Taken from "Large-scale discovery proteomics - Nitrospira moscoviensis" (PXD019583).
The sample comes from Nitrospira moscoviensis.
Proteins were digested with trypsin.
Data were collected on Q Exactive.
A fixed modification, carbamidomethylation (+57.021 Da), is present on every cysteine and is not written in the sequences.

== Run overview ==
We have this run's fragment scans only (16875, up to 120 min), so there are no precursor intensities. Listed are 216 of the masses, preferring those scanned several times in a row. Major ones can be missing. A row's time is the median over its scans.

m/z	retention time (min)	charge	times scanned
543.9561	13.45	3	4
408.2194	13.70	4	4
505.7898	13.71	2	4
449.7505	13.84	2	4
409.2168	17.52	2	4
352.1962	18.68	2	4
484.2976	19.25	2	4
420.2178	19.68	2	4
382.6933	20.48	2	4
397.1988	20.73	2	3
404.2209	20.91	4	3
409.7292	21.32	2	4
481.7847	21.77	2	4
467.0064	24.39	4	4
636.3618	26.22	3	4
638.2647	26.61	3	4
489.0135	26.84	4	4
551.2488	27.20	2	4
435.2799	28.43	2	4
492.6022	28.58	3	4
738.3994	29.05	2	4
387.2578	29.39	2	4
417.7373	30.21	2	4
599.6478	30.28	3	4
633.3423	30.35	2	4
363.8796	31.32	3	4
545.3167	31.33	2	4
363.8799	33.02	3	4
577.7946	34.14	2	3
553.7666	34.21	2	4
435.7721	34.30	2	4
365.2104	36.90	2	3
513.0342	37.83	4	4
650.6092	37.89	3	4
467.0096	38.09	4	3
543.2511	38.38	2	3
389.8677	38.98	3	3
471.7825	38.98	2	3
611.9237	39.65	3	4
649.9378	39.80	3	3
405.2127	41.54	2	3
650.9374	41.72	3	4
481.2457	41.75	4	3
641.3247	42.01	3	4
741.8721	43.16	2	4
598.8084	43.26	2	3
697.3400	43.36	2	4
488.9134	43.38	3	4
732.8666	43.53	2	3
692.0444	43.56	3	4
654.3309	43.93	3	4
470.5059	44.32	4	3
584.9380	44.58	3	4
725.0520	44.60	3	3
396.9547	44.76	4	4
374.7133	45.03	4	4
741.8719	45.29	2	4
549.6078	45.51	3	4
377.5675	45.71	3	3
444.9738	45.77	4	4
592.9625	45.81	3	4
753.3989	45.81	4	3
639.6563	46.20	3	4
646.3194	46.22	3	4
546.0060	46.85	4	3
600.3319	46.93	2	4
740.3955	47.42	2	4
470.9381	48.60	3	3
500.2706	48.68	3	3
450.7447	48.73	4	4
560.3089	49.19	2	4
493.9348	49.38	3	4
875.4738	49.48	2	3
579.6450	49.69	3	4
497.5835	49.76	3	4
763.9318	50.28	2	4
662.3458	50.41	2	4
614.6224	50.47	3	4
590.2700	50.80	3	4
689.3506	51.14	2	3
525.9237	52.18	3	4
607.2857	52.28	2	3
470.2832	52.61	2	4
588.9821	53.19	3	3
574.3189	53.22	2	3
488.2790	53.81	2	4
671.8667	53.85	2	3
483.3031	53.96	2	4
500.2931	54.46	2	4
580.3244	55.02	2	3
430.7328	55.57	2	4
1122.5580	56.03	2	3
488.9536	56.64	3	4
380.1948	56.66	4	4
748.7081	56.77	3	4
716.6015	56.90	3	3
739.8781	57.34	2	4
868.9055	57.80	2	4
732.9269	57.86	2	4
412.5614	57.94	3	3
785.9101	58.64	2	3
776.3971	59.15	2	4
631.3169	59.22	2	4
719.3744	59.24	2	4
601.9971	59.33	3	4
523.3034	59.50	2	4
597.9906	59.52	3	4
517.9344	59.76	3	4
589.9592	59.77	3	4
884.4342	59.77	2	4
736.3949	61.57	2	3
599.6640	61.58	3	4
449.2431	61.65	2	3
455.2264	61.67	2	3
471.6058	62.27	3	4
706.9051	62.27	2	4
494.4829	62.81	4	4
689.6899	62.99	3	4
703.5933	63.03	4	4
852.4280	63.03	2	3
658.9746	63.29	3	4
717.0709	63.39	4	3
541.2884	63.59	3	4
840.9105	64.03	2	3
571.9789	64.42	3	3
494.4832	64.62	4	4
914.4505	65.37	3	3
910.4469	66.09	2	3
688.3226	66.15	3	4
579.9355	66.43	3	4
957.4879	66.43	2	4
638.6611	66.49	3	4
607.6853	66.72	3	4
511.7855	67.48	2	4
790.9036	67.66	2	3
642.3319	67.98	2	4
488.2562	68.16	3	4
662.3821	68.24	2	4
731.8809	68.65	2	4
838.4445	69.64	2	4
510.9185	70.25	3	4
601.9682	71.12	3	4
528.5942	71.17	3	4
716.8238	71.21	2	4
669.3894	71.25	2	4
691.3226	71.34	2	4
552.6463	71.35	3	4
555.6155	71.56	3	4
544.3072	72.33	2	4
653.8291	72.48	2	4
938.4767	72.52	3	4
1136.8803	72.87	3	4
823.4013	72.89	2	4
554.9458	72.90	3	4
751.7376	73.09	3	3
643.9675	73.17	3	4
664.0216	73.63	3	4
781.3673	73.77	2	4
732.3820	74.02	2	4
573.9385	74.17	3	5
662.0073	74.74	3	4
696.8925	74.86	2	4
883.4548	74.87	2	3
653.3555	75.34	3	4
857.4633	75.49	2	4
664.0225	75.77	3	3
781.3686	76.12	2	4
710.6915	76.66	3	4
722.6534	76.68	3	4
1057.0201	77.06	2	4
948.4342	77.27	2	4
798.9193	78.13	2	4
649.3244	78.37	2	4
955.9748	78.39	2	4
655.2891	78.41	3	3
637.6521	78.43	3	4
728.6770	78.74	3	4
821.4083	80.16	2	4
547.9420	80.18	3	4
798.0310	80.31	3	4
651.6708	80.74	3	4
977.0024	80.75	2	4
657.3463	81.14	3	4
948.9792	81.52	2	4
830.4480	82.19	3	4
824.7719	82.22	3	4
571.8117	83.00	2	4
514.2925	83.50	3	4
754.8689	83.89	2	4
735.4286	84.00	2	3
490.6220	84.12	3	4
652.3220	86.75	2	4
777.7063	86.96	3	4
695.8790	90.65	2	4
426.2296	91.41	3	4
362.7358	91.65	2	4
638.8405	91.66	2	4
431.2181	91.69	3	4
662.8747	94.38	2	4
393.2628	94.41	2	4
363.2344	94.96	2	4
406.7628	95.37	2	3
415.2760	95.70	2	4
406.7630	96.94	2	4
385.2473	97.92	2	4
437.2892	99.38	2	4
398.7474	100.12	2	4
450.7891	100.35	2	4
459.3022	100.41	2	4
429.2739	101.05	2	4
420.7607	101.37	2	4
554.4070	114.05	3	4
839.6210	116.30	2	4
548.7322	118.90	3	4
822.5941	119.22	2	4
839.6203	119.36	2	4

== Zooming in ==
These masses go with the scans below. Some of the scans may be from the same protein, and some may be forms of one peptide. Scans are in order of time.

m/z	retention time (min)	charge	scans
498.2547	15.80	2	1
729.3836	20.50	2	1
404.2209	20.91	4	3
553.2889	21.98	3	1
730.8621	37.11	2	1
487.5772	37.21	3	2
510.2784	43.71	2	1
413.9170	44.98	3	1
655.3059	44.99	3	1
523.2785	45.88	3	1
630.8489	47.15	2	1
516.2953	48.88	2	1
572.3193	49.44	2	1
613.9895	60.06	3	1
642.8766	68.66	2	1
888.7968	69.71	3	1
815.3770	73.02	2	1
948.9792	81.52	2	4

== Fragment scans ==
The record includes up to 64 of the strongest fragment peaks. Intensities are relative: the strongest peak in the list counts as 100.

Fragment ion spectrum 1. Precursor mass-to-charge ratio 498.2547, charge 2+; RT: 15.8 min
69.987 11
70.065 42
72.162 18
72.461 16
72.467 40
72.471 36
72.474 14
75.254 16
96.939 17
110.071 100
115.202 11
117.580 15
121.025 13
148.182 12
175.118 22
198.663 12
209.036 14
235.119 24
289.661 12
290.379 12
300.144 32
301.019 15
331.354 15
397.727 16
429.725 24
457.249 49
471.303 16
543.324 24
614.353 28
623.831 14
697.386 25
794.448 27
Peptide: HPM(ox)APALSR
Confidence: 0.99
Ion assignments: [(70.065, "Imm-P"), (110.071, "Imm-H"), (175.118, "y1"), (235.119, "b2"), (397.727, "y8-CH4SO++"), (429.725, "y8++"), (543.324, "y5"), (614.353, "y6"), (794.448, "y8-CH4SO")]

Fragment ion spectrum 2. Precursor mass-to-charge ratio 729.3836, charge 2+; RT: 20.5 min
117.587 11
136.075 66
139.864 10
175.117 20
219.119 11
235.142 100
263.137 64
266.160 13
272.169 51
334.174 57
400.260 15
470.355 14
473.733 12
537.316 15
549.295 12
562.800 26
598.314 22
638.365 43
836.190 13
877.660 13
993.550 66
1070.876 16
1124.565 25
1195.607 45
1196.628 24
Peptide: YVAMGGQITHKPR
Confidence: 0.99
Ion assignments: [(136.075, "Imm-Y"), (175.117, "y1"), (235.142, "a2"), (263.137, "b2"), (266.160, "internal-HK"), (272.169, "y2"), (334.174, "b3"), (400.260, "y3"), (537.316, "y4"), (562.800, "y10++"), (598.314, "y11++"), (638.365, "y5"), (993.550, "y9"), (1195.607, "y11")]

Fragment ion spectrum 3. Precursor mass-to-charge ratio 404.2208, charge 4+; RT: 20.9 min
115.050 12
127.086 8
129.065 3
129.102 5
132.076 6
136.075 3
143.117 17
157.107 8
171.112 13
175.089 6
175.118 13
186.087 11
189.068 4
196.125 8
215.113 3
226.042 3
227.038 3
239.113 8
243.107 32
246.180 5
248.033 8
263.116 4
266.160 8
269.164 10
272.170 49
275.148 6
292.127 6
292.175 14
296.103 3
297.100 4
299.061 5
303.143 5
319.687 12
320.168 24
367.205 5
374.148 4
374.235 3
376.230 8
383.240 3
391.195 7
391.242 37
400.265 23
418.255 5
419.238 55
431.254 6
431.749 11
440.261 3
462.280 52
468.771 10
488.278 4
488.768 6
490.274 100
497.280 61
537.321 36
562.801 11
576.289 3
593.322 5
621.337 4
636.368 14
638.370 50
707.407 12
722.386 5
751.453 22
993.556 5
Relative to scan 2, this peptide measures about 156.10 Da heavier. Shared peaks include scan 2's y1, y2, y3, y4, y5, y9 and y10++. Moved by the same mass: that scan's b2 to 419.238 (b3 here), b3 to 490.274 (b4 here).
Peptide: RYVAMGGQITHKPR
Confidence: 0.99
Ion assignments: [(115.050, "internal-GG"), (136.075, "Imm-Y"), (143.117, "internal-VA-CO"), (157.107, "y1-H2O"), (171.112, "internal-VA"), (175.118, "y1"), (186.087, "internal-GQ"), (189.068, "internal-MG"), (239.113, "internal-TH"), (243.107, "internal-GGQ"), (266.160, "internal-HK"), (269.164, "y4++"), (272.170, "y2"), (292.175, "a2"), (303.143, "b2-NH3"), (319.687, "y5++"), (320.168, "b2"), (367.205, "internal-THK"), (374.148, "internal-MGGQ"), (376.230, "y6++"), (383.240, "y3-NH3"), (391.242, "a3"), (400.265, "y3"), (419.238, "b3"), (431.254, "y7-H2O++"), (431.749, "y7-NH3++"), (440.261, "y7++"), (462.280, "a4"), (468.771, "y8++"), (488.278, "y9-H2O++"), (488.768, "y9-NH3++"), (490.274, "b4"), (497.280, "y9++"), (537.321, "y4"), (562.801, "y10++"), (638.370, "y5"), (751.453, "y6"), (993.556, "y9")]

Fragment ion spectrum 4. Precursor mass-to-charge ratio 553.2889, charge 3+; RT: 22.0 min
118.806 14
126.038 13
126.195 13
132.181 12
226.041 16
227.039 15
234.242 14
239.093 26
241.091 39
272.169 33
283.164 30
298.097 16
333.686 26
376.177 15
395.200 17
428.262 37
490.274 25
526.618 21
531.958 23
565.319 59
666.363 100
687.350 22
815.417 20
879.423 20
Peptide: RYVAM(ox)GGQITHK(fo)PR
Confidence: 0.90
Ion assignments: [(272.169, "y2"), (283.164, "y4++"), (333.686, "y5++"), (376.177, "b7++"), (395.200, "internal-THK(fo)"), (428.262, "y3"), (490.274, "b4"), (531.958, "prec-CH4SO+++"), (565.319, "y4"), (666.363, "y5"), (687.350, "b7-CH4SO"), (879.423, "b8")]

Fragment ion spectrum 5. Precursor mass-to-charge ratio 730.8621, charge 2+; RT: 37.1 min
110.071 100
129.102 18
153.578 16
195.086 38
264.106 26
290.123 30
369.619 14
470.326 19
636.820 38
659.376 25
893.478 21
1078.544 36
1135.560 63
Peptide: STHGGQSFGGLISGR
Confidence: 0.90
Ion assignments: [(110.071, "Imm-H"), (195.086, "internal-HG"), (636.820, "y13++"), (659.376, "y7"), (893.478, "y9"), (1078.544, "y11")]

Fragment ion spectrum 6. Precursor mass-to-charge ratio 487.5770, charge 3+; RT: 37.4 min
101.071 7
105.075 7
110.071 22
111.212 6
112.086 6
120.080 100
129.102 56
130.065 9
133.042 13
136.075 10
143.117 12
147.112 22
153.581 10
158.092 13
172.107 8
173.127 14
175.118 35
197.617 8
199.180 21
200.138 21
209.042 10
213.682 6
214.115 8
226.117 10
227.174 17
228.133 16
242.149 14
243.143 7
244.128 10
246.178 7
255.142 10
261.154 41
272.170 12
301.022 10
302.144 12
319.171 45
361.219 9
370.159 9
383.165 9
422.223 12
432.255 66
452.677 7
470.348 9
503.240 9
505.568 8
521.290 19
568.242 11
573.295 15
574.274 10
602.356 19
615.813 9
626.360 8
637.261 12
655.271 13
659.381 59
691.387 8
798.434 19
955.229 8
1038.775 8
Peptide: STHGGQSFGGLISGR
Confidence: 0.99
Ion assignments: [(101.071, "Imm-Q"), (110.071, "Imm-H"), (112.086, "Imm-R-NH3"), (120.080, "Imm-F"), (158.092, "y1-NH3"), (175.118, "y1"), (199.180, "internal-LI-CO"), (227.174, "internal-LI"), (228.133, "internal-GGL"), (302.144, "y3-NH3"), (319.171, "y3"), (383.165, "b4"), (432.255, "y4"), (568.242, "b6"), (602.356, "y6"), (637.261, "b7-H2O"), (655.271, "b7"), (659.381, "y7")]

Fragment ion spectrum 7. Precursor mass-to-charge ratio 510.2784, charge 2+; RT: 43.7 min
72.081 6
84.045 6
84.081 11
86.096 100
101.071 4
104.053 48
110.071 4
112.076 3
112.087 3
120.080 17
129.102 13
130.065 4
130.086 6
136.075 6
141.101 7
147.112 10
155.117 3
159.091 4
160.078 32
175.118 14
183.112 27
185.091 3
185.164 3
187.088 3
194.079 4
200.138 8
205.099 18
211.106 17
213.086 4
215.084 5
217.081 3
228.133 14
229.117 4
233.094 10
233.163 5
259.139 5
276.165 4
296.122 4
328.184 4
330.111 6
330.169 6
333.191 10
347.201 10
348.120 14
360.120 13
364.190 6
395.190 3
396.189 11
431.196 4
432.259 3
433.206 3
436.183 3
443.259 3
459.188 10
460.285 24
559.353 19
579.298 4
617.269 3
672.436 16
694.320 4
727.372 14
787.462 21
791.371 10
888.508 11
Peptide: MTDLVLATR
Confidence: 0.99
Ion assignments: [(72.081, "Imm-V"), (86.096, "Imm-L/I"), (104.053, "Imm-M"), (112.087, "Imm-R-NH3"), (175.118, "y1"), (205.099, "a2"), (215.084, "b2-H2O"), (217.081, "internal-TD"), (229.117, "internal-DL"), (233.094, "b2"), (259.139, "y2-NH3"), (276.165, "y2"), (328.184, "internal-DLV"), (330.111, "b3-H2O"), (347.201, "y3"), (348.120, "b3"), (443.259, "y4-NH3"), (460.285, "y4"), (559.353, "y5"), (672.436, "y6"), (787.462, "y7"), (888.508, "y8")]

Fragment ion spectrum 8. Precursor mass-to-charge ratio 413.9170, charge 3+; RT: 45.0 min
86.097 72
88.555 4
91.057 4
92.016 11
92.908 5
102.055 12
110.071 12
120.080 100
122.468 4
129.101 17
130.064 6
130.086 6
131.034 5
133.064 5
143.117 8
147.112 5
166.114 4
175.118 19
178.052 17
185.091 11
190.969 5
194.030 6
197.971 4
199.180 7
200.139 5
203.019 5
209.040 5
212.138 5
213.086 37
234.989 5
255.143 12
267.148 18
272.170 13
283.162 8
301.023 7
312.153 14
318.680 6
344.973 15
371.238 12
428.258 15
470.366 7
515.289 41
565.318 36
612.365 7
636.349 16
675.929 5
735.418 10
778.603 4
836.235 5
Peptide: KLLQELSGVPR
Confidence: 0.99
Ion assignments: [(86.097, "Imm-L/I"), (102.055, "Imm-E"), (175.118, "y1"), (255.143, "y2-NH3"), (272.170, "y2"), (371.238, "y3"), (428.258, "y4"), (515.289, "y5"), (612.365, "b5")]

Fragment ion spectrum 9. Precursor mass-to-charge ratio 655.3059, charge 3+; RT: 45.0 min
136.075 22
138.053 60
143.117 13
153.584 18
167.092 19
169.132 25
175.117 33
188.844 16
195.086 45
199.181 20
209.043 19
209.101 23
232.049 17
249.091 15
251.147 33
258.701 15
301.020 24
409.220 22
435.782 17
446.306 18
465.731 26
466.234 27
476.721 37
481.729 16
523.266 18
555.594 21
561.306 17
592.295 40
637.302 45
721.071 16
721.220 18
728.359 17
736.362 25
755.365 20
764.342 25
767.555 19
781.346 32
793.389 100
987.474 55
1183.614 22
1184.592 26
Peptide: unidentified

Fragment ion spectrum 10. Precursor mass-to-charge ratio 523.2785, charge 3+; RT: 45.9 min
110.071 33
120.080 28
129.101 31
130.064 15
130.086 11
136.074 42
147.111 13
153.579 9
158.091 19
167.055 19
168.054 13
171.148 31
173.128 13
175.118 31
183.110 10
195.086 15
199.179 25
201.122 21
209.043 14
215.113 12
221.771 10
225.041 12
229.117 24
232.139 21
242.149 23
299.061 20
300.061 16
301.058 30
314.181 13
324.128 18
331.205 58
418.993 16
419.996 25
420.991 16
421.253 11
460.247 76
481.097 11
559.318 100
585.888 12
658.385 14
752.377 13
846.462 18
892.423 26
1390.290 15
Peptide: IIGHEMAGTVVEVGR
Confidence: 0.99
Ion assignments: [(110.071, "Imm-H"), (158.091, "y1-NH3"), (173.128, "internal-TV-CO"), (175.118, "y1"), (183.110, "internal-TV-H2O"), (195.086, "internal-GH"), (199.179, "a2"), (201.122, "internal-TV"), (215.113, "y2-NH3"), (229.117, "internal-VE"), (232.139, "y2"), (314.181, "y3-NH3"), (324.128, "internal-GHE"), (331.205, "y3"), (421.253, "b4"), (460.247, "y4"), (559.318, "y5"), (658.385, "y6"), (752.377, "b7"), (892.423, "b9-H2O")]

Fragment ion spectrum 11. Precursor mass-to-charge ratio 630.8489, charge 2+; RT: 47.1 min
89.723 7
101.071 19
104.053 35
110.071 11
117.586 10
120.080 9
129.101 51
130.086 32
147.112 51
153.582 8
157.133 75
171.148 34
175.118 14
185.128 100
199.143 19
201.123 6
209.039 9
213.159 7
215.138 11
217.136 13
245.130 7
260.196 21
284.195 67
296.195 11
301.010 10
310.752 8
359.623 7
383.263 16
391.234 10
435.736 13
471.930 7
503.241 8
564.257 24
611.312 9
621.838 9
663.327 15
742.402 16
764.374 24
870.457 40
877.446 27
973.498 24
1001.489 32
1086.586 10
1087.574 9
Peptide: ELRETLQMLK
Confidence: 0.90
Ion assignments: [(101.071, "Imm-Q"), (104.053, "Imm-M"), (129.101, "y1-H2O"), (130.086, "y1-NH3"), (147.112, "y1"), (215.138, "a2"), (260.196, "y2"), (391.234, "y3"), (435.736, "b7++"), (611.312, "b5-H2O"), (621.838, "prec-H2O++"), (742.402, "b6"), (870.457, "b7"), (973.498, "a8"), (1001.489, "b8")]
Probable co-eluting peptide: AIVVLTVSNTDK (2+), giving b2 185.128, b3 284.195, b4 383.263, y5 564.257, y6 663.327, y7 764.374

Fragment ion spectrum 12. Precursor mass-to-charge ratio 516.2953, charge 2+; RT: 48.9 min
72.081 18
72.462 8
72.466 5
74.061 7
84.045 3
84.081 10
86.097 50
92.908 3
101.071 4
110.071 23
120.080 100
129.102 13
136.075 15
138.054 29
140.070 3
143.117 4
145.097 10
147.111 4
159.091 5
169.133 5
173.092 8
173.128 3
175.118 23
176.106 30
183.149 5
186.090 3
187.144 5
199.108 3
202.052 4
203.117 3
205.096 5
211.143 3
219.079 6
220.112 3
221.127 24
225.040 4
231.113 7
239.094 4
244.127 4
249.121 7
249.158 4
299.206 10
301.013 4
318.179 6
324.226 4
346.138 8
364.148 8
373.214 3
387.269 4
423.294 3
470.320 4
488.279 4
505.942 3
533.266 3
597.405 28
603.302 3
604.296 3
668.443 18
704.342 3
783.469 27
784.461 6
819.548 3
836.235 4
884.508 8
Peptide: no peptide assigned

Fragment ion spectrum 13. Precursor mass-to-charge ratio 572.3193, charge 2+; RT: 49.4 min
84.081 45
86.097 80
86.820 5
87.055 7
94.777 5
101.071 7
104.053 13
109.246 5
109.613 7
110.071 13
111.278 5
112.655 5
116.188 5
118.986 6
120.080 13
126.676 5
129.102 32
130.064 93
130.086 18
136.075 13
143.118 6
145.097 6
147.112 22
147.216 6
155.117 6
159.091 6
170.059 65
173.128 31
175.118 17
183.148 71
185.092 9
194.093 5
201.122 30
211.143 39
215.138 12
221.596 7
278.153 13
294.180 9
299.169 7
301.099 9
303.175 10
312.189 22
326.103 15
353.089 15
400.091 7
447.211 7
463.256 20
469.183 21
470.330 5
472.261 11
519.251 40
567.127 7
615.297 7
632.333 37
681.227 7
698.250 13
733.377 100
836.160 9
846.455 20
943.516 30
Peptide: LSPLTLSEAGR
Confidence: 0.99
Ion assignments: [(86.097, "Imm-L/I"), (173.128, "a2"), (175.118, "y1"), (201.122, "b2"), (294.180, "internal-PLT-H2O"), (303.175, "y3"), (312.189, "internal-PLT"), (463.256, "y9-H2O++"), (472.261, "y9++"), (519.251, "y5"), (632.333, "y6"), (733.377, "y7"), (846.455, "y8"), (943.516, "y9")]

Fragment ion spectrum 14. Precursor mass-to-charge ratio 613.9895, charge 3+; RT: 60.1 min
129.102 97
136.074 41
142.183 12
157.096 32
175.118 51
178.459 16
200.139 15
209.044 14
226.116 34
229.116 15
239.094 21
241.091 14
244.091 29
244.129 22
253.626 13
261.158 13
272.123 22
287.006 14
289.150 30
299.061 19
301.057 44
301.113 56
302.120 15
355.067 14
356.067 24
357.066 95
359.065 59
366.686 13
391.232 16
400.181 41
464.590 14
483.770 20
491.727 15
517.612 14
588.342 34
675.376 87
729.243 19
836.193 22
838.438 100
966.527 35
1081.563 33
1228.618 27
Peptide: no peptide assigned

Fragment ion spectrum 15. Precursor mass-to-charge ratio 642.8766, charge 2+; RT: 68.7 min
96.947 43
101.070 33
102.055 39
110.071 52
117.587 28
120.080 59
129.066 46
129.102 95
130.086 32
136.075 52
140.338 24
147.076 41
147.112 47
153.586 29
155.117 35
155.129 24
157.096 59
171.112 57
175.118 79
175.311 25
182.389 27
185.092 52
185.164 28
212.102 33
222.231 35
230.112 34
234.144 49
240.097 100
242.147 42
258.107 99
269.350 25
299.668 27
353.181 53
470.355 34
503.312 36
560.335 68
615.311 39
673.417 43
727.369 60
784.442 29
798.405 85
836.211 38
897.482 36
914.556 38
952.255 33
Peptide: EQLLQLGLGVSK
Confidence: 0.99
Ion assignments: [(101.070, "Imm-Q"), (102.055, "a1"), (129.102, "y1-H2O"), (130.086, "y1-NH3"), (147.112, "y1"), (230.112, "a2"), (234.144, "y2"), (240.097, "b2-H2O"), (258.107, "b2"), (353.181, "b3-H2O"), (503.312, "y5"), (560.335, "y6"), (673.417, "y7"), (784.442, "y8-NH3"), (914.556, "y9")]

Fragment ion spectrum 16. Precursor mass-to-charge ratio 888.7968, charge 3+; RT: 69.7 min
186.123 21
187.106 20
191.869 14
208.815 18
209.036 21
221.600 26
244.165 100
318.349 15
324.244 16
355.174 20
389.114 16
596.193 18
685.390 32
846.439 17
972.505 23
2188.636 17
Peptide: SVAEGKLPWAPTEVNIDIKEQDPK
Confidence: 0.60
Ion assignments: [(186.123, "internal-GK"), (187.106, "b2"), (244.165, "y2"), (355.174, "internal-PWA"), (685.390, "b7"), (972.505, "y8")]

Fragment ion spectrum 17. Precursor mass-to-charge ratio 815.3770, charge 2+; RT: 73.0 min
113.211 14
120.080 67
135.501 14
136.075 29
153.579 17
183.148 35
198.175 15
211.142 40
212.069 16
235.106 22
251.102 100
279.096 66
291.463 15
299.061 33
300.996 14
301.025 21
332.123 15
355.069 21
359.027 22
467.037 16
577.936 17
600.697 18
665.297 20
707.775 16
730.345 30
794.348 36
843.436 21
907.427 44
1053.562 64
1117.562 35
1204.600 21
Peptide: DYFSPLIETQM(ox)NR
Confidence: 0.99
Ion assignments: [(120.080, "Imm-F"), (136.075, "Imm-Y"), (183.148, "internal-PL-CO"), (211.142, "internal-PL"), (235.106, "internal-FS"), (251.102, "a2"), (279.096, "b2"), (665.297, "y5"), (730.345, "y6-CH4SO"), (794.348, "y6"), (907.427, "y7"), (1053.562, "y9-CH4SO"), (1117.562, "y9"), (1204.600, "y10")]

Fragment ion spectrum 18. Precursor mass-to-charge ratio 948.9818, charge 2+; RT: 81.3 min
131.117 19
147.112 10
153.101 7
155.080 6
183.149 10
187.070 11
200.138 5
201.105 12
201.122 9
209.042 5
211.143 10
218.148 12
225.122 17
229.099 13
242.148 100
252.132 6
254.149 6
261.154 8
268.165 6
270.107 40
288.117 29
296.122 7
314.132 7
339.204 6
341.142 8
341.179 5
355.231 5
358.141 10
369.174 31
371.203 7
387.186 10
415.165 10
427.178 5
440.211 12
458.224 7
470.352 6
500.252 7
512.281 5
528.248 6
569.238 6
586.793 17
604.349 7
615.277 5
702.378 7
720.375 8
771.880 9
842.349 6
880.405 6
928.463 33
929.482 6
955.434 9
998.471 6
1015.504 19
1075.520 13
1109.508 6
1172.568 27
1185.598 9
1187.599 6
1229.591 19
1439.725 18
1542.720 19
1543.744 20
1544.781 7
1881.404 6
Peptide: DATVAPLGPPVCDAMAIAK
Confidence: 0.90
Ion assignments: [(147.112, "y1"), (187.070, "b2"), (200.138, "y2-H2O"), (201.122, "y2-NH3"), (218.148, "y2"), (252.132, "internal-GPP"), (268.165, "internal-VAP"), (270.107, "b3-H2O"), (288.117, "b3"), (369.174, "b4-H2O"), (387.186, "b4"), (440.211, "b5-H2O"), (458.224, "b5"), (569.238, "internal-PPVCD"), (586.793, "y11++"), (604.349, "y6"), (720.375, "y14++"), (1075.520, "y10"), (1172.568, "y11"), (1229.591, "y12"), (1439.725, "y14")]
Probable co-eluting peptide: LQIPMEGLSPEEALQNK (2+), giving b2 242.148, y2 261.154, b3 355.231, y6 702.378, y8 928.463, y9 1015.504, y11 1185.598

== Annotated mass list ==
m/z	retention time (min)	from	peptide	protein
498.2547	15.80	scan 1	HPM(ox)APALSR	Putative Universal stress protein (A0A0K2GEL7)
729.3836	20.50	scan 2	YVAMGGQITHKPR	Putative Nitrite oxidoreductase, cytochrome c containing membrane subunit (A0A0K2GHE3)
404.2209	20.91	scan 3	RYVAMGGQITHKPR	Putative Nitrite oxidoreductase, cytochrome c containing membrane subunit (A0A0K2GHE3)
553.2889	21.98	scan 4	RYVAM(ox)GGQITHK(fo)PR	Putative Nitrite oxidoreductase, cytochrome c containing membrane subunit (A0A0K2GHE3)
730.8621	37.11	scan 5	STHGGQSFGGLISGR	nuoG
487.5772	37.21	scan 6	STHGGQSFGGLISGR	nuoG
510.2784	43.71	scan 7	MTDLVLATR	dITP/XTP pyrophosphatase (A0A0K2GDU1)
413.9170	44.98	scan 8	KLLQELSGVPR	dITP/XTP pyrophosphatase (A0A0K2GDU1)
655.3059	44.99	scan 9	no label	-
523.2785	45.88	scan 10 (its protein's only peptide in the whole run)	IIGHEMAGTVVEVGR	tdh (rests on one peptide)
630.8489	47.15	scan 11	ELRETLQMLK	Lipoprotein (A0A0K2GHS3)
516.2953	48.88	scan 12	no label	-
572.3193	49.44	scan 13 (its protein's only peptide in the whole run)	LSPLTLSEAGR	Phosphatidylglycerol lysyltransferase C-terminal domain-containing protein (A0A0K2GHY4) (rests on one peptide)
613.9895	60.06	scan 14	no label	-
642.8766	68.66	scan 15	EQLLQLGLGVSK	Putative Universal stress protein (A0A0K2GEL7)
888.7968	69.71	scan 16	SVAEGKLPWAPTEVNIDIKEQDPK (uncertain)	Putative Nitrite oxidoreductase, cytochrome c containing membrane subunit (A0A0K2GHE3), if the peptide is right
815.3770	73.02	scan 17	DYFSPLIETQM(ox)NR	nuoG
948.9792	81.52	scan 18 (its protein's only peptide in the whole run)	DATVAPLGPPVCDAMAIAK	Oxidoreductase domain protein (A0A0K2GG17) (rests on one peptide)

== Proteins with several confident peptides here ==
- Scans 1 and 15: 2 peptides of Putative Universal stress protein (NITMOv2_2991, A0A0K2GEL7). These scans cover residues 80-91 and 131-139 of its 296 residues.
- Scans 2, 3 and 4: 2 peptides of Putative Nitrite oxidoreductase, cytochrome c containing membrane subunit (NITMOv2_3640, A0A0K2GHE3). These scans cover residues 333-346 of its 591 residues. Scan 16 may belong here too.
- Scans 5, 6 and 17: 2 peptides of NADH-quinone oxidoreductase (nuoG, A0A0K2G7Z6). These scans cover residues 138-150 and 310-324 of its 887 residues.
- Scans 7 and 8: 2 peptides of dITP/XTP pyrophosphatase (NITMOv2_2362, A0A0K2GDU1). These scans cover residues 1-9 and 102-112 of its 196 residues.